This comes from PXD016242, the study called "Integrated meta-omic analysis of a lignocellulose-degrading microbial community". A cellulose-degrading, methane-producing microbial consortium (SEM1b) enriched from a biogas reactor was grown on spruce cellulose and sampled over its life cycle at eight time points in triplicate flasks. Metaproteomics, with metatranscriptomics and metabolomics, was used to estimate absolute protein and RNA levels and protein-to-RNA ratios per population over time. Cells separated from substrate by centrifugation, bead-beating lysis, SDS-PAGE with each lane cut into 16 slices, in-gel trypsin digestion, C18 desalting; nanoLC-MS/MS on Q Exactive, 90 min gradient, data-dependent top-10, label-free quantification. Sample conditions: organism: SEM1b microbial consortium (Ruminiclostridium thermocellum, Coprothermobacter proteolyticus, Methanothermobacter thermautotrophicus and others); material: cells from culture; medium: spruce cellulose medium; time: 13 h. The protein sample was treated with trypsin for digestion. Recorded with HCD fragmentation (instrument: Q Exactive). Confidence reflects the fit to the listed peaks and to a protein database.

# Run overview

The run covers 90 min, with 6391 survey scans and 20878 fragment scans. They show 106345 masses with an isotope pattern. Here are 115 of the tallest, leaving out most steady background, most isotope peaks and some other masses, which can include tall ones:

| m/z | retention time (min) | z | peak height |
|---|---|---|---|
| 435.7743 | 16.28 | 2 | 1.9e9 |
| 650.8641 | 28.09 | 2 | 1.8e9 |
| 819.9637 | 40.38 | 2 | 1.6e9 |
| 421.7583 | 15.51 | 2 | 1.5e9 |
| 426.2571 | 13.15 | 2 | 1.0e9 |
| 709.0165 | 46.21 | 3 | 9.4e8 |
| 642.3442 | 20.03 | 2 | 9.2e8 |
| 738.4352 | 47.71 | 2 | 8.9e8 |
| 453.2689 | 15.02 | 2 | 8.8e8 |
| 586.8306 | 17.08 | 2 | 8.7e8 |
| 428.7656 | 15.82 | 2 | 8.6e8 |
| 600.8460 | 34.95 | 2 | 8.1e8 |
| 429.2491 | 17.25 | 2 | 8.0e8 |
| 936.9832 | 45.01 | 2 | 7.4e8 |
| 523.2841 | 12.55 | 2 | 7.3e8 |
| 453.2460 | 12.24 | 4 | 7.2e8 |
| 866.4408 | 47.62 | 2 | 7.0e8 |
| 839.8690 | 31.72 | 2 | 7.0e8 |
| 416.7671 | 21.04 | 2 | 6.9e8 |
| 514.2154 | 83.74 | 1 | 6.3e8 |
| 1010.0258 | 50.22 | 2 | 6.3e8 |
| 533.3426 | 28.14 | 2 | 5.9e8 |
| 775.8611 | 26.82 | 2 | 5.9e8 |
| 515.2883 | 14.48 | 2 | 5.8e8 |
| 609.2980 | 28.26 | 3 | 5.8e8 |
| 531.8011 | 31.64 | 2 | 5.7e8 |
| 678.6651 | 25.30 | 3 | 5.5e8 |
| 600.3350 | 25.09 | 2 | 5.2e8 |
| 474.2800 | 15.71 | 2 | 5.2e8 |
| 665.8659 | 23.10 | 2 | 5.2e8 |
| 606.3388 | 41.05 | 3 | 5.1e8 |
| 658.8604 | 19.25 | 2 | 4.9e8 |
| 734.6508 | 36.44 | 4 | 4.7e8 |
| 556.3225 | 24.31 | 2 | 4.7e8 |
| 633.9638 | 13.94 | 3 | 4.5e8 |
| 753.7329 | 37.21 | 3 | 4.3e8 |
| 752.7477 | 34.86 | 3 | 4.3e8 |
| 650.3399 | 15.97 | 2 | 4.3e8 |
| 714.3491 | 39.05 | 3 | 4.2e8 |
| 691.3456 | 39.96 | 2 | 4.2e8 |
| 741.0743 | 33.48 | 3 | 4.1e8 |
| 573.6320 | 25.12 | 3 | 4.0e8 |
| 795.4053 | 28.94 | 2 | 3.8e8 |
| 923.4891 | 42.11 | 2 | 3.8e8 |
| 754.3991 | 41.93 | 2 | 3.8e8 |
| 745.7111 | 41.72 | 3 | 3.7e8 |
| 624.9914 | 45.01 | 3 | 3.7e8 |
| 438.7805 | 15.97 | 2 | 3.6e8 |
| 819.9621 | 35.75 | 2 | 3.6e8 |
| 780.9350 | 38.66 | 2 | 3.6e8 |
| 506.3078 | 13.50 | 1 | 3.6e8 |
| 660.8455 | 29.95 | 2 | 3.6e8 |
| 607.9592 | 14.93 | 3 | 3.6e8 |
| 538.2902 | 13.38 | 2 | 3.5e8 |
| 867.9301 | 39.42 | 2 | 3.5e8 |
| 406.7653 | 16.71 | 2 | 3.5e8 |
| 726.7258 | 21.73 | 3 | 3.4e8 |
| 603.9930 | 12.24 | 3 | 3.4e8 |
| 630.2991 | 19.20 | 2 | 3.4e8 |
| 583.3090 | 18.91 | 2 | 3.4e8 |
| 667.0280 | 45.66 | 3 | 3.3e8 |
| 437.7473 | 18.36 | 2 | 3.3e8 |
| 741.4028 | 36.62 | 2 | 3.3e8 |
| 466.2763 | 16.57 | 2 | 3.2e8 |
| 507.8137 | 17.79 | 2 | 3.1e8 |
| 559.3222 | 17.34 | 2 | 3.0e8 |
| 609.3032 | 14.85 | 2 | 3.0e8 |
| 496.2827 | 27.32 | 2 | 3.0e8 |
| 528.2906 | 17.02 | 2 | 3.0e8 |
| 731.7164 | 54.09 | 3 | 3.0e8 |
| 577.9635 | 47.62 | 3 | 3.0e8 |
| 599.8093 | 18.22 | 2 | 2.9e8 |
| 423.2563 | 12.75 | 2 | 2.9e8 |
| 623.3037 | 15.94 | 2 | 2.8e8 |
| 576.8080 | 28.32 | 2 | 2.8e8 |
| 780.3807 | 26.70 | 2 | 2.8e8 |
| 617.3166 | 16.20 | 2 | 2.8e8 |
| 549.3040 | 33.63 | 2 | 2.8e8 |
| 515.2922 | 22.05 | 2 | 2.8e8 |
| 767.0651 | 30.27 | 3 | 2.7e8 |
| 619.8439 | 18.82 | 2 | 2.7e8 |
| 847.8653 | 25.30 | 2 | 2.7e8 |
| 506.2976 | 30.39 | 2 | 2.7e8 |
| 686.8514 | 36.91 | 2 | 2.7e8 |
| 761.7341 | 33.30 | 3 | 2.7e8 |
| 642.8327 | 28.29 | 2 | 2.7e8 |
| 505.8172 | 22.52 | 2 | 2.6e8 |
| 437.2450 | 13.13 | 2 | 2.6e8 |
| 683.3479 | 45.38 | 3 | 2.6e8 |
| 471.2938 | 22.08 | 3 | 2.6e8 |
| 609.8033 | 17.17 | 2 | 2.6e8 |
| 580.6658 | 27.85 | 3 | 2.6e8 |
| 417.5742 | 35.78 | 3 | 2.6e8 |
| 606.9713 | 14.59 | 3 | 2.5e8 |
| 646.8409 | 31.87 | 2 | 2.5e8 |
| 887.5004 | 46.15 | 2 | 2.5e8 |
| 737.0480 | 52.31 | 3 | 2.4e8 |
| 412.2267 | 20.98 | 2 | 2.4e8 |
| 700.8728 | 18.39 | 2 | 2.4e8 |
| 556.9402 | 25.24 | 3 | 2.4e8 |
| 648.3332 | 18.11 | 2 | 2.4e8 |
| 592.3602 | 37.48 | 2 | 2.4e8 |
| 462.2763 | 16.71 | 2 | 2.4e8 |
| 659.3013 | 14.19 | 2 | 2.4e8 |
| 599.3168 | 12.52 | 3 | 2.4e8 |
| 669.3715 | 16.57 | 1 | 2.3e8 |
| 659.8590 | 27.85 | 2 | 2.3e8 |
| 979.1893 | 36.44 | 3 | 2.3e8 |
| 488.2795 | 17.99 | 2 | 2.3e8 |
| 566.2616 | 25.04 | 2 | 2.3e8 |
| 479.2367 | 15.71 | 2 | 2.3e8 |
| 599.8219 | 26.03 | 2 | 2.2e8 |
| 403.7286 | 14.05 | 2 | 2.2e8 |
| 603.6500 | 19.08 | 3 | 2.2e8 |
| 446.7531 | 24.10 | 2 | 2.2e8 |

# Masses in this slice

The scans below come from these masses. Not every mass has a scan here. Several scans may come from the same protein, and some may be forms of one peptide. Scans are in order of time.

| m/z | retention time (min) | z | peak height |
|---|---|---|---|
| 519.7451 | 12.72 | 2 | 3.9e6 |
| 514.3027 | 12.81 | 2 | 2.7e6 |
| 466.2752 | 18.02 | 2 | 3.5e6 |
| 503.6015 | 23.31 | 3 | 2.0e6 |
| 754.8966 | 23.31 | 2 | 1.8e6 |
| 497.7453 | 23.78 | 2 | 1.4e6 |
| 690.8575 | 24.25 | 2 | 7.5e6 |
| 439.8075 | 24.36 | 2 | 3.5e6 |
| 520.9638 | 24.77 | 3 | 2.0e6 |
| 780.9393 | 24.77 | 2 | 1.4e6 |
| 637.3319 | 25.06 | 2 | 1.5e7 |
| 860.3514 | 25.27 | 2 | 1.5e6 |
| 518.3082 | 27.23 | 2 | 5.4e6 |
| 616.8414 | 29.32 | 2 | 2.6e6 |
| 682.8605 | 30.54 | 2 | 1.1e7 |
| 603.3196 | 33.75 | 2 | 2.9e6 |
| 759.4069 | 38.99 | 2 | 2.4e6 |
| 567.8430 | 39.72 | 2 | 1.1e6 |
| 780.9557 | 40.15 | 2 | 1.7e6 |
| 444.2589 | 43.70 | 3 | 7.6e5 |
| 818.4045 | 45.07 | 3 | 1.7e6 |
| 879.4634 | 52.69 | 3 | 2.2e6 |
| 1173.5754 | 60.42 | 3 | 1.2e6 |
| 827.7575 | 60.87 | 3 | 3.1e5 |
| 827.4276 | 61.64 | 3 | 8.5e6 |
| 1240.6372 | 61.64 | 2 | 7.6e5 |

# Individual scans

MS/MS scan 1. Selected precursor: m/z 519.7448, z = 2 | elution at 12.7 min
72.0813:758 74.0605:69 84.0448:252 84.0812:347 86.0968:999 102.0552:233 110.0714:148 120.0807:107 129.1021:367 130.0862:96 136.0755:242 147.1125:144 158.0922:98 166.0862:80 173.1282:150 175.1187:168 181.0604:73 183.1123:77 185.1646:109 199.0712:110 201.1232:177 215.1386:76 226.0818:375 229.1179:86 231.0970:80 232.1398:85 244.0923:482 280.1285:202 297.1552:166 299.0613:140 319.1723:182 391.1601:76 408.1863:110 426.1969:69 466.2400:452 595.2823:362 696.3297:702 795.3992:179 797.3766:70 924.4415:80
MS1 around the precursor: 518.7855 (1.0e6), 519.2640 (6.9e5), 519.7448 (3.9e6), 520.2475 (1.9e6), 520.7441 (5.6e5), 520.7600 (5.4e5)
Matched peaks: 175.12 [y1], 232.14 [y2], 319.17 [y3], 466.24 [y4], 595.28 [y5], 696.33 [y6], 795.40 [y7], 244.09 [b2], 158.09 [y1-NH3], 226.08 [b2-H2O], 426.20 [b4-H2O], 102.06 [a1], 173.13 [int(VT-CO)], 183.11 [int(VT-H2O)], 201.12 [int(VT)], 231.10 [int(TE)], 72.08 [imm V], 74.06 [imm T], 84.04 [imm E-H2O], 120.08 [imm F]
Best match: ENVTEFSGR, high, 99%
From: Chemotaxis protein CheA (Cthe_0810, A3DDL6, Acetivibrio thermocellus)

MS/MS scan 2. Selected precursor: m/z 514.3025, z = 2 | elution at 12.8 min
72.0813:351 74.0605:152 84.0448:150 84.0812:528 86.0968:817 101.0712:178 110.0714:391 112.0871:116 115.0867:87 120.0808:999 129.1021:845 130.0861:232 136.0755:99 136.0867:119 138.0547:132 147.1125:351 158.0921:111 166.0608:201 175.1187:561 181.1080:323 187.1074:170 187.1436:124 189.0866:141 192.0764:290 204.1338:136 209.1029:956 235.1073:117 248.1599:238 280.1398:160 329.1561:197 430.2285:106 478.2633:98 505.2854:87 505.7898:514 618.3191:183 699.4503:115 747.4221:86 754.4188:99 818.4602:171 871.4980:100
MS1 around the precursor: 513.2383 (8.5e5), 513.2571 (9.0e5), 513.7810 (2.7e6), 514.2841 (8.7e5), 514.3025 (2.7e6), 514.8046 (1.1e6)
Matched peaks: 175.12 [y1], 699.45 [y6], 871.50 [y8], 329.16 [b3], 754.42 [b7], 158.09 [y1-NH3], 505.79 [parent-NH3 2+], 72.08 [imm V], 84.04 [imm Q-NH3], 86.10 [imm L/I], 101.07 [imm Q], 112.09 [imm R-NH3]
Best match: RGDIIQAVR, high, 99%
From: Aluminum resistance family protein (Cthe_0794, A3DDK0, Acetivibrio thermocellus)

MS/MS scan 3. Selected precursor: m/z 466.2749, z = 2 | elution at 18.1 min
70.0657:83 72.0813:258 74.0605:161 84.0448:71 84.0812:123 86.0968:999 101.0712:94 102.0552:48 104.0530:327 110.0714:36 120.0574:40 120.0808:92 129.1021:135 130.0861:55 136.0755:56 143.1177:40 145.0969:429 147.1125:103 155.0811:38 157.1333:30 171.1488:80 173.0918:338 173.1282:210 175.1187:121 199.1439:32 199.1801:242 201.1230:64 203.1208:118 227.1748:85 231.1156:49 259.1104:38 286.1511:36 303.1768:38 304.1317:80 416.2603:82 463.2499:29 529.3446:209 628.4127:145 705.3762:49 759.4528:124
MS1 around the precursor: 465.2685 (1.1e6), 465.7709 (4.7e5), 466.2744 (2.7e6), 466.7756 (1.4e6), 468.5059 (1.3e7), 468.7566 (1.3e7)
Matched peaks: 175.12 [y1], 303.18 [y2], 416.26 [y3], 529.34 [y4], 628.41 [y5], 759.45 [y6], 173.09 [b2], 304.13 [b3], 286.15 [y2-NH3], 155.08 [b2-H2O], 74.06 [a1], 145.10 [a2], 199.18 [int(LI-CO)], 203.12 [int(MV-CO)], 227.17 [int(LI)], 231.12 [int(MV)], 72.08 [imm V], 84.04 [imm Q-NH3], 86.10 [imm L/I], 101.07 [imm Q], 104.05 [imm M]
Best match: TAMVLIQR, high, 99%
From: Aluminum resistance family protein (Cthe_0794, A3DDK0, Acetivibrio thermocellus)

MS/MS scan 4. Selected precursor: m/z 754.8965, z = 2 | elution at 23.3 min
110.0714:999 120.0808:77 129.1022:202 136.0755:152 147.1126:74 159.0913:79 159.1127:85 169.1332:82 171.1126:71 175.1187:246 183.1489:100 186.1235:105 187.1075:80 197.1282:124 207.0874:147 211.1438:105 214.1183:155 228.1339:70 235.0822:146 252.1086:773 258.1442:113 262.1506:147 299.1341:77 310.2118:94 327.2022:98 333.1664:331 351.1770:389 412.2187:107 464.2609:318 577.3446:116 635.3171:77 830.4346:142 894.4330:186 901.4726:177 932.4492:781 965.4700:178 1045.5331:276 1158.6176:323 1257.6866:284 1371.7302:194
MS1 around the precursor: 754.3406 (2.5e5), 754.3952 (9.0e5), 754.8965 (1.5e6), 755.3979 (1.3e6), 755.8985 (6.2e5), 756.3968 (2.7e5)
Matched peaks: 175.12 [y1], 262.15 [y2], 635.32 [y5], 932.45 [y8], 1045.53 [y9], 1158.62 [y10], 1257.69 [y11], 1371.73 [y12], 252.11 [b2], 351.18 [b3], 464.26 [b4], 577.34 [b5], 235.08 [b2-NH3], 333.17 [b3-H2O], 183.15 [int(IP-CO)], 186.12 [int(NV-CO)], 211.14 [int(IP)], 214.12 [int(NV)], 327.20 [int(NVI)], 110.07 [imm H]
Best match: HNVIIPAELMESR, high, 99%
From: ATPase AAA-type core domain-containing protein (Cthe_2132, A3DHA8, Acetivibrio thermocellus)

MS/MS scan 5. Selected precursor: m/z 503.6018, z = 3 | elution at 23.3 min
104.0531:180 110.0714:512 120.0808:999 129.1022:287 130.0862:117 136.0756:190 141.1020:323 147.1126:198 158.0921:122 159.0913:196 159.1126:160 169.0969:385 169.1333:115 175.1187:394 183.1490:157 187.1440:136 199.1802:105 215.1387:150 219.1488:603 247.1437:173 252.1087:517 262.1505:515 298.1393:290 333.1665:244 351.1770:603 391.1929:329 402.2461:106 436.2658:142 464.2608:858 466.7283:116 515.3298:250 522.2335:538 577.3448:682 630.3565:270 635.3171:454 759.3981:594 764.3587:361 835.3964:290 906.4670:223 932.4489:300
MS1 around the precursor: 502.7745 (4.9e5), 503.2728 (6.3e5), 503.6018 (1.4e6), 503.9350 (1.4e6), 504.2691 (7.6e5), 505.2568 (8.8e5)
Same neutral mass as scan 4, in a different charge state and at about the same time. Shared peaks include that scan's b2, b3, b4, b5, y1, y2, y5 and y8.
Matched peaks: 175.12 [y1], 262.15 [y2], 391.19 [y3], 522.23 [y4], 635.32 [y5], 764.36 [y6], 835.40 [y7], 932.45 [y8], 466.73 [y8 2+], 252.11 [b2], 351.18 [b3], 464.26 [b4], 577.34 [b5], 158.09 [y1-NH3], 333.17 [b3-H2O], 436.27 [a4], 141.10 [int(PA-CO)], 169.10 [int(PA)], 298.14 [int(PAE)], 104.05 [imm M], 110.07 [imm H]
Best match: HNVIIPAELMESR, high, 99%
From: ATPase AAA-type core domain-containing protein (Cthe_2132, A3DHA8, Acetivibrio thermocellus)

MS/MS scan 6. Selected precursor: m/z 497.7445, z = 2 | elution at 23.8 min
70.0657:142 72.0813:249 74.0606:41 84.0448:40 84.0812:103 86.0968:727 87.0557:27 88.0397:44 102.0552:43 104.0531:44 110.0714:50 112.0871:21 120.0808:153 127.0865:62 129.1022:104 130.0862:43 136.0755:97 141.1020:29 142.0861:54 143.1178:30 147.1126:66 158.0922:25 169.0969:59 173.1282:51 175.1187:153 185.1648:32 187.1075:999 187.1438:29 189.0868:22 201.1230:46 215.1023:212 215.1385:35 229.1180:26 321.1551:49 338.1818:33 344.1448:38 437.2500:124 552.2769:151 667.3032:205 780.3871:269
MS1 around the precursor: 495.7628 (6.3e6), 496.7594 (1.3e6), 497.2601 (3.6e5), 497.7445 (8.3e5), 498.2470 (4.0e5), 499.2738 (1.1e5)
Matched peaks: 175.12 [y1], 338.18 [y2], 437.25 [y3], 552.28 [y4], 667.30 [y5], 780.39 [y6], 215.10 [b2], 158.09 [y1-NH3], 321.16 [y2-NH3], 88.04 [a1], 187.11 [a2], 201.12 [int(LD-CO)], 229.12 [int(LD)], 344.14 [int(LDD)], 72.08 [imm V], 86.10 [imm L/I], 112.09 [imm R-NH3], 136.08 [imm Y]
Best match: DVLDDVYR, high, 99%
From: Aluminum resistance family protein (Cthe_0794, A3DDK0, Acetivibrio thermocellus)

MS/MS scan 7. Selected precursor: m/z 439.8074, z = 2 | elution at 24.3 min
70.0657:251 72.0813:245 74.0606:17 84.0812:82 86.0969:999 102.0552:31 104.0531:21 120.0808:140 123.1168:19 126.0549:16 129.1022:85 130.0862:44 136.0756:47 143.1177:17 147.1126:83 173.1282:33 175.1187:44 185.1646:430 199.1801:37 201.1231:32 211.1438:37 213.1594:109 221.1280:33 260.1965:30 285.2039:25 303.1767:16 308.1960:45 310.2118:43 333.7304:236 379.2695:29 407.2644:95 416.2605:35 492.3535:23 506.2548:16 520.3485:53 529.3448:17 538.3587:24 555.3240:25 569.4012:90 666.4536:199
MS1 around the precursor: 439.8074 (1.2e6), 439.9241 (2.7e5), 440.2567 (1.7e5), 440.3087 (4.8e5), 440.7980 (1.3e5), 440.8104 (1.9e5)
Matched peaks: 147.11 [y1], 260.20 [y2], 569.40 [y5], 285.20 [y5 2+], 666.45 [y6], 333.73 [y6 2+], 213.16 [b2], 310.21 [b3], 407.26 [b4], 520.35 [b5], 129.10 [y1-H2O], 130.09 [y1-NH3], 185.16 [a2], 379.27 [a4], 492.35 [a5], 211.14 [int(PL)], 308.20 [int(PPL)], 70.07 [imm P], 72.08 [imm V], 84.08 [imm K-NH3], 86.10 [imm L/I]
Best match: IVPPLVIK, high, 98%
From: Acetylornithine aminotransferase (argD, O27392, Methanothermobacter thermautotrophicus)

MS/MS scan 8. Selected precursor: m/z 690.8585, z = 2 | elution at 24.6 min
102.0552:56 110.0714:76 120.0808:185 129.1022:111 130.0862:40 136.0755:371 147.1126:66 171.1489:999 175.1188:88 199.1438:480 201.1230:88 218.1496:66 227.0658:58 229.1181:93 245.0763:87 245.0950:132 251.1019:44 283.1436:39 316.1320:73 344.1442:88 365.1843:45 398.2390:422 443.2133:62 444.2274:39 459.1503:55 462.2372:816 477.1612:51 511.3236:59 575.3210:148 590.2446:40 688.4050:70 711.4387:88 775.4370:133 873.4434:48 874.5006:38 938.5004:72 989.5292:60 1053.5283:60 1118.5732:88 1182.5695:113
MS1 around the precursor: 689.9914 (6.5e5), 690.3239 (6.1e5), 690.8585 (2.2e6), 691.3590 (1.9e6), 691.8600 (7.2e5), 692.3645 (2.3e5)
Matched peaks: 147.11 [y1], 218.15 [y2], 365.18 [y3], 462.24 [y4], 575.32 [y5], 688.41 [y6], 775.44 [y7], 938.50 [y8], 1053.53 [y9], 1182.57 [y10], 199.14 [b2], 443.21 [b4], 129.10 [y1-H2O], 130.09 [y1-NH3], 201.12 [y2-NH3], 398.24 [y4-CH4SO], 444.23 [y4-H2O], 511.32 [y5-CH4SO], 711.44 [y7-CH4SO], 874.50 [y8-CH4SO], 989.53 [y9-CH4SO], 1118.57 [y10-CH4SO], 171.15 [a2], 227.07 [int(ED-H2O)], 229.12 [int(VE)], 245.08 [int(ED)], 245.10 [int(PM(+15.99))], 251.10 [int(YS)], 316.13 [int(PM(+15.99)A)], 344.14 [int(VED)], 102.06 [imm E], 136.08 [imm Y]
Best match: VVEDYSLLPM(+15.99)AK, high, 99%
From: thymidine phosphorylase (pdp, B5Y8P2, Coprothermobacter proteolyticus)

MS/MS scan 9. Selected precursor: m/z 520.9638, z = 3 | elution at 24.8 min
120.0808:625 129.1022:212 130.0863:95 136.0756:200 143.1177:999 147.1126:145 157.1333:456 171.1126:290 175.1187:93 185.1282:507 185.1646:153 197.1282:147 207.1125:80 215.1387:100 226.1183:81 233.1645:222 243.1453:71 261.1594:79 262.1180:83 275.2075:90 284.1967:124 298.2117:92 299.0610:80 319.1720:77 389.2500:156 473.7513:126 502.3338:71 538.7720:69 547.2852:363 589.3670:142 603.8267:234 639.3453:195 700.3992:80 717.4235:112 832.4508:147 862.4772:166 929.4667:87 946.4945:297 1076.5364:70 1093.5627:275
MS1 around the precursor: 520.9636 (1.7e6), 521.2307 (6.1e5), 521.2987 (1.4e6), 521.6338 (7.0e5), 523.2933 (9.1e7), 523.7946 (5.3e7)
Matched peaks: 147.11 [y1], 275.21 [y2], 389.25 [y3], 502.33 [y4], 589.37 [y5], 717.42 [y6], 832.45 [y7], 946.49 [y8], 473.75 [y8 2+], 1093.56 [y9], 547.29 [y9 2+], 603.83 [y10 2+], 639.35 [y11 2+], 171.11 [b2], 284.20 [b3], 129.10 [y1-H2O], 130.09 [y1-NH3], 700.40 [y6-NH3], 929.47 [y8-NH3], 1076.54 [y9-NH3], 538.77 [y9-NH3 2+], 143.12 [a2], 157.13 [int(IA-CO)], 185.13 [int(IA)], 233.16 [int(LF-CO)], 243.15 [int(NK)], 261.16 [int(LF)], 262.12 [int(FN)], 298.21 [int(IIA)], 120.08 [imm F]
Best match: GIIALFNDQSINKK, high, 99%
From: ATPase AAA-type core domain-containing protein (Cthe_2132, A3DHA8, Acetivibrio thermocellus)

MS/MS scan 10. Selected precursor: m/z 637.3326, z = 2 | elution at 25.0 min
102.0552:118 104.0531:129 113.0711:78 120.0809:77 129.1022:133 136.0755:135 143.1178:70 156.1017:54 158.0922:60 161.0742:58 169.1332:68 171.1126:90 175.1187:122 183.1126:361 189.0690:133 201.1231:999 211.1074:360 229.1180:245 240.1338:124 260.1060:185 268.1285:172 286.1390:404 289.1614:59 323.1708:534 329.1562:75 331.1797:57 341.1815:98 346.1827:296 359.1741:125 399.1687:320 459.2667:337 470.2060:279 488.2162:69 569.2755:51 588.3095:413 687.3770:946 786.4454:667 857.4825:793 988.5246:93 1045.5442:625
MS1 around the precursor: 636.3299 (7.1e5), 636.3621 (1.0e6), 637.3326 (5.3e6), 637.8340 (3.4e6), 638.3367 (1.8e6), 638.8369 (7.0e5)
Matched peaks: 175.12 [y1], 289.16 [y3], 346.18 [y4], 459.27 [y5], 588.31 [y6], 687.38 [y7], 786.45 [y8], 857.48 [y9], 988.52 [y10], 1045.54 [y11], 229.12 [b2], 286.14 [b3], 488.22 [b5], 158.09 [y1-NH3], 329.16 [y4-NH3], 211.11 [b2-H2O], 268.13 [b3-H2O], 399.17 [b4-H2O], 470.21 [b5-H2O], 569.28 [b6-H2O], 102.06 [a1], 201.12 [a2], 143.12 [int(AV-CO)], 161.07 [int(GM-CO)], 171.11 [int(AV)], 189.07 [int(GM)], 260.11 [int(GMA)], 359.17 [int(VGMA)], 104.05 [imm M]
Best match: EVGMAVVELGGGR, high, 99%
From: thymidine phosphorylase (pdp, B5Y8P2, Coprothermobacter proteolyticus)

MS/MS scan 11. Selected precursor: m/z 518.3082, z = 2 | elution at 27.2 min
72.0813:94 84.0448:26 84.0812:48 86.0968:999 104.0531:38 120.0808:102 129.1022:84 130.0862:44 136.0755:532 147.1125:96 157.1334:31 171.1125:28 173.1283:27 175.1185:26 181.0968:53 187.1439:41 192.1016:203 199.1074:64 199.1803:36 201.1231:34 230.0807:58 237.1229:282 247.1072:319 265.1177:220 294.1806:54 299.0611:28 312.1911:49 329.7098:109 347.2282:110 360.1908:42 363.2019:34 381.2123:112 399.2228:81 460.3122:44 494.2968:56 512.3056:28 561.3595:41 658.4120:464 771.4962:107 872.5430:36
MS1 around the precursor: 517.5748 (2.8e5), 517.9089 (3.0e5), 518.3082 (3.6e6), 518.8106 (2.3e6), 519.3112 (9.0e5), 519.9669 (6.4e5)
Matched peaks: 147.11 [y1], 347.23 [y3], 460.31 [y4], 561.36 [y5], 658.41 [y6], 329.71 [y6 2+], 771.50 [y7], 872.54 [y8], 265.12 [b2], 129.10 [y1-H2O], 130.09 [y1-NH3], 247.11 [b2-H2O], 360.19 [b3-H2O], 237.12 [a2], 171.11 [int(PT-CO)], 173.13 [int(IS-CO)], 181.10 [int(PT-H2O)], 199.11 [int(PT)], 201.12 [int(IS)], 294.18 [int(TIP-H2O)], 312.19 [int(TIP)], 399.22 [int(PTIS)], 512.31 [int(PTISI)], 84.08 [imm K-NH3], 86.10 [imm L/I], 136.08 [imm Y]
Best match: YTIPTISIK, high, 99%
From: Chemotaxis protein CheA (Cthe_0810, A3DDL6, Acetivibrio thermocellus)

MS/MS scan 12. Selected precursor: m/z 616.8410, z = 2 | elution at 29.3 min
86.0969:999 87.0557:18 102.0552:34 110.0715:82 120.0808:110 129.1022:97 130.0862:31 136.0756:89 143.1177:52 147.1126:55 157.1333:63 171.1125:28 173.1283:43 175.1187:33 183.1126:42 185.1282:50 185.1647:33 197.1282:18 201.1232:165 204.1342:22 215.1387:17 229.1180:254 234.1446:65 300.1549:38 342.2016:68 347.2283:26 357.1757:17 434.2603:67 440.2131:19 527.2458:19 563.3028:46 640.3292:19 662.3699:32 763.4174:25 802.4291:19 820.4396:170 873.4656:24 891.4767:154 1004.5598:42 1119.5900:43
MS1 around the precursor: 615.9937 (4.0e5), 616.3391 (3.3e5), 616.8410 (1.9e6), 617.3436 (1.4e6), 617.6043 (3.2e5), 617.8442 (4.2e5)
Matched peaks: 147.11 [y1], 234.14 [y2], 347.23 [y3], 434.26 [y4], 563.30 [y5], 662.37 [y6], 763.42 [y7], 820.44 [y8], 891.48 [y9], 1004.56 [y10], 1119.59 [y11], 229.12 [b2], 342.20 [b3], 129.10 [y1-H2O], 130.09 [y1-NH3], 802.43 [y8-H2O], 873.47 [y9-H2O], 201.12 [a2], 157.13 [int(IA-CO)], 185.13 [int(IA)], 300.15 [int(DIA)], 357.18 [int(DIAG)], 86.10 [imm L/I], 102.06 [imm E]
Best match: IDIAGTVESISK, high, 99%
From: Peptidase M16 domain protein (Cthe_0985, A3DE38, Acetivibrio thermocellus)

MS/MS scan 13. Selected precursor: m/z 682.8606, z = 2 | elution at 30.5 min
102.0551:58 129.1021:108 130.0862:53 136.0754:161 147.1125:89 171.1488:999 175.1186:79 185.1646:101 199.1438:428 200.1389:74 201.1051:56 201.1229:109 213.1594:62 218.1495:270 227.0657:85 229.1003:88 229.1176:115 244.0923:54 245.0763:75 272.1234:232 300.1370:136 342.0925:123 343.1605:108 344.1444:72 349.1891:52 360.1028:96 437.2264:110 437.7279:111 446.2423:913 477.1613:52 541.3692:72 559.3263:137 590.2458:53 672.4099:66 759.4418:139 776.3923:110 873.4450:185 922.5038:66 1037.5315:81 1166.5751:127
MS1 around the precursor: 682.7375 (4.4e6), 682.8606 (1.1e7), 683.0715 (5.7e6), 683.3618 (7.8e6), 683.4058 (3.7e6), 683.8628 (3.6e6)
Relative to scan 8, the neutral mass is about 16.00 Da lighter. Shared peaks include scan 8's b2, y1 and y2. Moved by the same mass: scan 8's y3 to 349.19, y4 to 446.24, y5 to 559.33, y6 to 672.41, y7 to 759.44.
Matched peaks: 147.11 [y1], 218.15 [y2], 349.19 [y3], 446.24 [y4], 559.33 [y5], 672.41 [y6], 759.44 [y7], 922.50 [y8], 1037.53 [y9], 1166.58 [y10], 199.14 [b2], 129.10 [y1-H2O], 130.09 [y1-NH3], 200.14 [y2-H2O], 201.12 [y2-NH3], 171.15 [a2], 201.11 [int(PM-CO)], 227.07 [int(ED-H2O)], 229.10 [int(PM)], 229.12 [int(VE)], 245.08 [int(ED)], 300.14 [int(PMA)], 344.14 [int(VED)], 102.06 [imm E], 136.08 [imm Y]
Best match: VVEDYSLLPMAK, high, 99%
From: thymidine phosphorylase (pdp, B5Y8P2, Coprothermobacter proteolyticus)

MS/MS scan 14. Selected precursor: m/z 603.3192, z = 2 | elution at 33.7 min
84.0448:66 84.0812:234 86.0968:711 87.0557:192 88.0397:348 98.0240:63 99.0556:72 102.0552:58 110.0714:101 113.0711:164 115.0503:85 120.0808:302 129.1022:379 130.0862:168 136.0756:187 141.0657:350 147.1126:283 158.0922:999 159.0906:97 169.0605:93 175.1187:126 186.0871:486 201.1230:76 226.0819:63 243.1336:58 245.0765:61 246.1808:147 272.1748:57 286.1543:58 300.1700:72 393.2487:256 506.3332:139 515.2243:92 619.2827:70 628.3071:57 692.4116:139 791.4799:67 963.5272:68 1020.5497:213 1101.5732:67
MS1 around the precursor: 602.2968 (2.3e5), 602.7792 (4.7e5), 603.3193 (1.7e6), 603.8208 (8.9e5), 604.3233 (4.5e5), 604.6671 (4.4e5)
Matched peaks: 147.11 [y1], 246.18 [y2], 393.25 [y3], 506.33 [y4], 692.41 [y5], 791.48 [y6], 963.53 [y8], 1020.55 [y9], 186.09 [b2], 129.10 [y1-H2O], 130.09 [y1-NH3], 169.06 [b2-NH3], 226.08 [b3-NH3], 87.06 [a1], 158.09 [a2], 115.05 [int(GG)], 272.17 [int(WI-CO)], 286.15 [int(VW)], 300.17 [int(WI)], 84.08 [imm K-NH3], 86.10 [imm L/I], 88.04 [imm D], 120.08 [imm F], 159.09 [imm W]
Best match: NAGGDVWIFVK, high, 99%
From: Chemotaxis protein CheA (Cthe_0810, A3DDL6, Acetivibrio thermocellus)

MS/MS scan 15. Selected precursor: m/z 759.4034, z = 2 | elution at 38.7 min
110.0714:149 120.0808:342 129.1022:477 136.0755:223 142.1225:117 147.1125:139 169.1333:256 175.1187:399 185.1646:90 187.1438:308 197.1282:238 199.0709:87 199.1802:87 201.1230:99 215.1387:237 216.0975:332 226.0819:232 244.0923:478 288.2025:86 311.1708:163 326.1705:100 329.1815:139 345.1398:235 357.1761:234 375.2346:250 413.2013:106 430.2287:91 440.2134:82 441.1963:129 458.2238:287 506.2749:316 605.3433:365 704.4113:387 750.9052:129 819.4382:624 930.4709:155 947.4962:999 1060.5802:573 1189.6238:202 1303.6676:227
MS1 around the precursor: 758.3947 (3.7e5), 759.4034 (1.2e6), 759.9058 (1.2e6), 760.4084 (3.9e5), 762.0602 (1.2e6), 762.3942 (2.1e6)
Matched peaks: 175.12 [y1], 288.20 [y2], 375.23 [y3], 506.27 [y4], 605.34 [y5], 704.41 [y6], 819.44 [y7], 947.50 [y8], 1060.58 [y9], 1189.62 [y10], 1303.67 [y11], 215.14 [b2], 329.18 [b3], 458.22 [b4], 930.47 [y8-NH3], 197.13 [b2-H2O], 311.17 [b3-H2O], 440.21 [b4-H2O], 441.20 [b4-NH3], 187.14 [a2], 430.23 [a4], 201.12 [int(SI)], 216.10 [int(TN)], 226.08 [int(NE-H2O)], 244.09 [int(NE)], 345.14 [int(TNE)], 357.18 [int(NEL)]
Best match: LTNELQDVVMSIR, high, 99%
From: Chemotaxis protein CheA (Cthe_0810, A3DDL6, Acetivibrio thermocellus)

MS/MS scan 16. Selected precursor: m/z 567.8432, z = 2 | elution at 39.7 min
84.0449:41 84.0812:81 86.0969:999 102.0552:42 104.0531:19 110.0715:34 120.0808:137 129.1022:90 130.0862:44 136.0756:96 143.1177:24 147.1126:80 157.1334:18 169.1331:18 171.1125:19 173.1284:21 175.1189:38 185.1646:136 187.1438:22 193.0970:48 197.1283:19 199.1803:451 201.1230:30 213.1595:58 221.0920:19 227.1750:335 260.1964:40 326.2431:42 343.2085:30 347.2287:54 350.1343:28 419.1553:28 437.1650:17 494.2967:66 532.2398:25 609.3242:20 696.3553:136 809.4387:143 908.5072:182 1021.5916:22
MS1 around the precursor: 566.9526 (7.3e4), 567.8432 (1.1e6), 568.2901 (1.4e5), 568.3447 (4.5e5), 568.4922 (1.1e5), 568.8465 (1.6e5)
Matched peaks: 147.11 [y1], 260.20 [y2], 347.23 [y3], 494.30 [y4], 609.32 [y5], 696.36 [y6], 809.44 [y7], 908.51 [y8], 1021.59 [y9], 227.18 [b2], 326.24 [b3], 129.10 [y1-H2O], 130.09 [y1-NH3], 199.18 [a2], 173.13 [int(IS-CO)], 185.16 [int(LV-CO)], 201.12 [int(IS)], 213.16 [int(LV)], 350.13 [int(SDF)], 437.17 [int(SDFS)], 84.08 [imm K-NH3], 86.10 [imm L/I], 120.08 [imm F]
Best match: LLVISDFSLK, high, 99%
From: ATPase AAA-type core domain-containing protein (Cthe_2132, A3DHA8, Acetivibrio thermocellus)

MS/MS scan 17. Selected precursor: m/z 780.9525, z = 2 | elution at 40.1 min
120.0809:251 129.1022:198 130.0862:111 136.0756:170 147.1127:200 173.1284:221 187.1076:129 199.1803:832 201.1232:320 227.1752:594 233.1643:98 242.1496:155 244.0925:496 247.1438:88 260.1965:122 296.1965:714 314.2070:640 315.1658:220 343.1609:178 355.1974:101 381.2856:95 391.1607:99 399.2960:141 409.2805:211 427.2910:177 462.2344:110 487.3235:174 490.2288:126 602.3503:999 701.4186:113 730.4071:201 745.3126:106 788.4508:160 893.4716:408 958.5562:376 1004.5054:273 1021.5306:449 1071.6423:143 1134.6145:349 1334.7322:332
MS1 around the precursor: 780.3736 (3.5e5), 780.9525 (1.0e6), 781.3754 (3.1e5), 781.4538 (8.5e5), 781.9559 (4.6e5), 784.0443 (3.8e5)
Matched peaks: 147.11 [y1], 260.20 [y2], 487.32 [y4], 730.41 [y6], 893.47 [y7], 1021.53 [y8], 1134.61 [y9], 1334.73 [y11], 227.18 [b2], 314.21 [b3], 427.29 [b4], 129.10 [y1-H2O], 130.09 [y1-NH3], 1004.51 [y8-NH3], 296.20 [b3-H2O], 409.28 [b4-H2O], 199.18 [a2], 399.30 [a4], 173.13 [int(LS-CO)], 201.12 [int(LS)], 242.15 [int(IQ)], 136.08 [imm Y]
Best match: ILSLIQYNENLLK, high, 99%
From: ATPase AAA-type core domain-containing protein (Cthe_2132, A3DHA8, Acetivibrio thermocellus)
Likely also present: GADVFIGLSVPGTVTK (2+, m/z 780.93): 244.09 [b3], 343.16 [b4], 490.23 [b5], 602.35 [y6], 701.42 [y7], 788.45 [y8], 958.56 [y10], 1071.64 [y11]

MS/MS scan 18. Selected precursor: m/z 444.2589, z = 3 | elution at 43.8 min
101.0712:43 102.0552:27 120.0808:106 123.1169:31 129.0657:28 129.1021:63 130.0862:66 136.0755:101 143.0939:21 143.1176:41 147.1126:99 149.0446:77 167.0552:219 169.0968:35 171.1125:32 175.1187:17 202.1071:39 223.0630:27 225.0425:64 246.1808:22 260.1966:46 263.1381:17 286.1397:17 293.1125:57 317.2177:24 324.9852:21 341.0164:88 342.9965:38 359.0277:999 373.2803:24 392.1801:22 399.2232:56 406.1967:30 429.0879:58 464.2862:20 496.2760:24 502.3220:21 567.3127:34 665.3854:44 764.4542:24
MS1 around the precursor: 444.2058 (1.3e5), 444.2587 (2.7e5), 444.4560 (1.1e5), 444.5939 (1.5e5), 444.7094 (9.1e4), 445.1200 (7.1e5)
Matched peaks: no ion series assigned
Best match: not identified

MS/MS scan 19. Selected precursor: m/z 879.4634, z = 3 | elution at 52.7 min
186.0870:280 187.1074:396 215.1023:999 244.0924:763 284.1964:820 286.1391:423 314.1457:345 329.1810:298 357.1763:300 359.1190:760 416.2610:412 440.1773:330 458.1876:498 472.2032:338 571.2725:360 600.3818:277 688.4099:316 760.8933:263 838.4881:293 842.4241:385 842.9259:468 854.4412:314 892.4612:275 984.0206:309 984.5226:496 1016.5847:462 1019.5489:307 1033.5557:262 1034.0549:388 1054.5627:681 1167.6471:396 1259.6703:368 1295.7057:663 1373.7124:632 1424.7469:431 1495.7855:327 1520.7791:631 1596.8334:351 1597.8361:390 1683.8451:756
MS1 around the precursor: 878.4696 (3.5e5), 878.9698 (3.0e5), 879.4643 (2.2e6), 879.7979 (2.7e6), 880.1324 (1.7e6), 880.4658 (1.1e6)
Matched peaks: 688.41 [y6], 1016.58 [y9], 1259.67 [y11], 1373.71 [y12], 1520.78 [y13], 760.89 [y13 2+], 1683.85 [y14], 842.42 [y14 2+], 984.02 [y17 2+], 1033.56 [y18 2+], 215.10 [b2], 286.14 [b3], 458.19 [b5], 571.27 [b6], 440.18 [b5-H2O], 187.11 [a2], 244.09 [int(NE)], 284.20 [int(IVA)], 329.18 [int(NTL)], 357.18 [int(AGDI)], 359.12 [int(DAGD)], 842.93 [y14 2+ isotope], 984.52 [y17 2+ isotope], 1034.05 [y18 2+ isotope]
Best match: VDAGDIVALVYFNNENTLNSALKR, fairly high, 90%
From: thymidine phosphorylase (pdp, B5Y8P2, Coprothermobacter proteolyticus)

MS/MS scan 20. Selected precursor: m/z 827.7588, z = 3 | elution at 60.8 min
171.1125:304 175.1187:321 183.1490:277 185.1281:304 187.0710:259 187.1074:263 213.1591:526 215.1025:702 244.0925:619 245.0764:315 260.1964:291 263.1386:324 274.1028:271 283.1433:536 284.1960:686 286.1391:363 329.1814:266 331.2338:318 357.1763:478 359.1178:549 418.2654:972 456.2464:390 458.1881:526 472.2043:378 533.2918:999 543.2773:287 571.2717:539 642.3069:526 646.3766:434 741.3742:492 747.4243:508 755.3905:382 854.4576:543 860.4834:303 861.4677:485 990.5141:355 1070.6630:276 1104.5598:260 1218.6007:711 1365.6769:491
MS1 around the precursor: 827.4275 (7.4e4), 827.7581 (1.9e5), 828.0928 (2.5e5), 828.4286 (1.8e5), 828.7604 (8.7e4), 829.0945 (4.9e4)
Relative to scan 19, the neutral mass is about 155.11 Da lighter. Shared peaks include that scan's b2, b3, b5 and b6. Moved by the same mass: scan 19's y6 to 533.29 (y5 here), y9 to 861.47 (y8 here), y11 to 1104.56 (y10 here), y12 to 1218.60 (y11 here).
Matched peaks: 260.20 [y2], 331.23 [y3], 418.27 [y4], 533.29 [y5], 646.38 [y6], 747.42 [y7], 861.47 [y8], 990.51 [y9], 1104.56 [y10], 1218.60 [y11], 215.10 [b2], 286.14 [b3], 458.19 [b5], 571.27 [b6], 741.37 [b8], 854.46 [b9], 187.11 [a2], 543.28 [a6], 171.11 [int(VA)], 185.13 [int(AL)], 187.07 [int(DA)], 213.16 [int(IV)], 244.09 [int(NE)], 263.14 [int(VY)], 274.10 [int(N(+0.98)SA)], 284.20 [int(IVA)], 329.18 [int(NTL)], 357.18 [int(AGDI)], 359.12 [int(DAGD)]
Best match: VDAGDIVALVYFNNENTLN(+0.98)SALK, high, 99%
From: thymidine phosphorylase (pdp, B5Y8P2, Coprothermobacter proteolyticus)

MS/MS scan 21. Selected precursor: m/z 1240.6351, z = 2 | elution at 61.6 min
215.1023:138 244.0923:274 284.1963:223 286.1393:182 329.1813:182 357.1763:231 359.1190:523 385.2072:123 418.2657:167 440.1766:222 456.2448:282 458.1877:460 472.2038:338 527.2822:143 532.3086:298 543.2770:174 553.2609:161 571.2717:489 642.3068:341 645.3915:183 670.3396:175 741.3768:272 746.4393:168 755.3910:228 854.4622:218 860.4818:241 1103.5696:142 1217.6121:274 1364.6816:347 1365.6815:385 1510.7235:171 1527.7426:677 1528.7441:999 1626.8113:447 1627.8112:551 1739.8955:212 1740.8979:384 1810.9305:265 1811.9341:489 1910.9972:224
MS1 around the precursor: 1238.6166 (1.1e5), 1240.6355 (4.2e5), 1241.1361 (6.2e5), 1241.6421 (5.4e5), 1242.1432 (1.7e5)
Relative to scan 20, this peptide measures about 1.00 Da lighter. The peaks in common include scan 20's b2, b3, b5, b6, b8, b9 and y4. Moved by the same mass: that scan's y6 to 645.39, y7 to 746.44, y8 to 860.48, y10 to 1103.57, y11 to 1217.61.
Matched peaks: 418.27 [y4], 532.31 [y5], 645.39 [y6], 746.44 [y7], 860.48 [y8], 1103.57 [y10], 1217.61 [y11], 1364.68 [y12], 1527.74 [y13], 1626.81 [y14], 1739.90 [y15], 1810.93 [y16], 215.10 [b2], 286.14 [b3], 458.19 [b5], 571.27 [b6], 670.34 [b7], 741.38 [b8], 854.46 [b9], 1510.72 [y13-NH3], 440.18 [b5-H2O], 553.26 [b6-H2O], 543.28 [a6], 244.09 [int(NE)], 284.20 [int(IVA)], 329.18 [int(NTL)], 357.18 [int(AGDI)], 359.12 [int(DAGD)], 385.21 [int(GDIV)], 1365.68 [y12 isotope], 1528.74 [y13 isotope], 1627.81 [y14 isotope], 1740.90 [y15 isotope], 1811.93 [y16 isotope]
Best match: VDAGDIVALVYFNNENTLNSALK, high, 99%
From: thymidine phosphorylase (pdp, B5Y8P2, Coprothermobacter proteolyticus)

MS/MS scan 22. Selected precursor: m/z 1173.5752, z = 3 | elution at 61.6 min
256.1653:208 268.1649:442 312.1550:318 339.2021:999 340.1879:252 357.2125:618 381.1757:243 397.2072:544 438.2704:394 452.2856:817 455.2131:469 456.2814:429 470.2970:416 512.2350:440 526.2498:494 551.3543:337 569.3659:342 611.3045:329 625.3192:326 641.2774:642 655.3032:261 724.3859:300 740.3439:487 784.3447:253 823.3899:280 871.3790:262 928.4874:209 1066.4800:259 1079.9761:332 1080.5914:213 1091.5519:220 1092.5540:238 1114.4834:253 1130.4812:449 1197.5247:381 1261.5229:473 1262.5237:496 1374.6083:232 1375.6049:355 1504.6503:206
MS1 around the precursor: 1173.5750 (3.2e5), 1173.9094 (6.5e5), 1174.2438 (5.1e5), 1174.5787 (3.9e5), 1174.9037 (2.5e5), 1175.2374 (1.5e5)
Matched peaks: no ion series assigned
Best match: none found

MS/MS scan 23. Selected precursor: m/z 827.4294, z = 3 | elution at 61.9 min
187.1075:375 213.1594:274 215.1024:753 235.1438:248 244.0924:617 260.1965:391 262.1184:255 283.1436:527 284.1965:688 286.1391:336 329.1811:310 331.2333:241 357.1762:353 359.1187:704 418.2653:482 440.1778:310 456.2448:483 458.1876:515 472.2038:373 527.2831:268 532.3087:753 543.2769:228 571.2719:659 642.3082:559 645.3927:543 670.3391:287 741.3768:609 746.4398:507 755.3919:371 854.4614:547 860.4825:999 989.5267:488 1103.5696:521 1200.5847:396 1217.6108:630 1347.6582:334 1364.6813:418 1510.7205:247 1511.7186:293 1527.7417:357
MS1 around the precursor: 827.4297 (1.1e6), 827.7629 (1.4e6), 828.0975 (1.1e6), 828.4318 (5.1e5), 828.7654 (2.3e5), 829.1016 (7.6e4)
Same neutral mass as scan 21, in a different charge state and at about the same time. The peaks in common include scan 21's y5, y6, y7, y8, y10, y11, y12 and y13.
Matched peaks: 260.20 [y2], 331.23 [y3], 418.27 [y4], 532.31 [y5], 645.39 [y6], 746.44 [y7], 860.48 [y8], 989.53 [y9], 1103.57 [y10], 1217.61 [y11], 1364.68 [y12], 1527.74 [y13], 215.10 [b2], 286.14 [b3], 458.19 [b5], 571.27 [b6], 670.34 [b7], 741.38 [b8], 854.46 [b9], 543.28 [y10-H2O 2+], 1200.58 [y11-NH3], 1347.66 [y12-NH3], 1510.72 [y13-NH3], 440.18 [b5-H2O], 187.11 [a2], 213.16 [int(IV)], 244.09 [int(NE)], 262.12 [int(FN)], 284.20 [int(IVA)], 329.18 [int(NTL)], 357.18 [int(AGDI)], 359.12 [int(DAGD)], 1511.72 [y13-NH3 isotope]
Best match: VDAGDIVALVYFNNENTLNSALK, high, 99%
From: thymidine phosphorylase (pdp, B5Y8P2, Coprothermobacter proteolyticus)

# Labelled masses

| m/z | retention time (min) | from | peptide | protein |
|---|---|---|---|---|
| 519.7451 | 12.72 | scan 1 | ENVTEFSGR | Chemotaxis protein CheA (A3DDL6) |
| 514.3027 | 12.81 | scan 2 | RGDIIQAVR | Aluminum resistance family protein (A3DDK0) |
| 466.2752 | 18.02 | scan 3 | TAMVLIQR | Aluminum resistance family protein (A3DDK0) |
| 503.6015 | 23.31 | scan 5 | HNVIIPAELMESR | ATPase AAA-type core domain-containing protein (A3DHA8) |
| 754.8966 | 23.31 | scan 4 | HNVIIPAELMESR | ATPase AAA-type core domain-containing protein (A3DHA8) |
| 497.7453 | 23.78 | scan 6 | DVLDDVYR | Aluminum resistance family protein (A3DDK0) |
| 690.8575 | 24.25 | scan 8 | VVEDYSLLPM(+15.99)AK | pdp |
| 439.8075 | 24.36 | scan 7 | IVPPLVIK | argD |
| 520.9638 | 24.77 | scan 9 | GIIALFNDQSINKK | ATPase AAA-type core domain-containing protein (A3DHA8) |
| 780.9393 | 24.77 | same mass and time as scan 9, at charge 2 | GIIALFNDQSINKK | ATPase AAA-type core domain-containing protein (A3DHA8) |
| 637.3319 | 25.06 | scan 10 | EVGMAVVELGGGR | pdp |
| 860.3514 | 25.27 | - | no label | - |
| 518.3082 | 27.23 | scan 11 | YTIPTISIK | Chemotaxis protein CheA (A3DDL6) |
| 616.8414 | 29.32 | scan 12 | IDIAGTVESISK | Peptidase M16 domain protein (A3DE38) |
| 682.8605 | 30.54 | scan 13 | VVEDYSLLPMAK | pdp |
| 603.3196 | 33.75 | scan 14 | NAGGDVWIFVK | Chemotaxis protein CheA (A3DDL6) |
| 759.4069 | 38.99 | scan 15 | LTNELQDVVMSIR | Chemotaxis protein CheA (A3DDL6) |
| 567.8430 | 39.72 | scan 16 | LLVISDFSLK | ATPase AAA-type core domain-containing protein (A3DHA8) |
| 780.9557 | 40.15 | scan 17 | ILSLIQYNENLLK | ATPase AAA-type core domain-containing protein (A3DHA8) |
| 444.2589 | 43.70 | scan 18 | no label | - |
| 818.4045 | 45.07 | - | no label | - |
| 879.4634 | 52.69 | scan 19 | VDAGDIVALVYFNNENTLNSALKR | pdp |
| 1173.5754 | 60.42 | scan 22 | no label | - |
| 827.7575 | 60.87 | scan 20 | VDAGDIVALVYFNNENTLN(+0.98)SALK | pdp |
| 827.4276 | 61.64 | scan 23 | VDAGDIVALVYFNNENTLNSALK | pdp |
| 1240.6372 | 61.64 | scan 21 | VDAGDIVALVYFNNENTLNSALK | pdp |

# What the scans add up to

- Scans 1, 11, 14 and 15: 4 peptides of Chemotaxis protein CheA (Cthe_0810, A3DDL6, Acetivibrio thermocellus). These scans cover residues 384-396, 480-490, 536-544 and 597-605 of its 715 residues.
- Scans 2, 3 and 6: 3 peptides of Aluminum resistance family protein (Cthe_0794, A3DDK0, Acetivibrio thermocellus). These scans cover residues 76-83, 174-181 and 327-335 of its 430 residues.
- Scans 4, 5, 9, 16 and 17: 4 peptides of ATPase AAA-type core domain-containing protein (Cthe_2132, A3DHA8, Acetivibrio thermocellus). These scans cover residues 161-173, 214-223, 285-297 and 335-348 of its 432 residues.
- Scans 8, 10, 13, 19, 20, 21 and 23: 4 peptides of thymidine phosphorylase (pdp, B5Y8P2, Coprothermobacter proteolyticus). These scans cover residues 316-327, 347-359 and 382-405 of its 429 residues.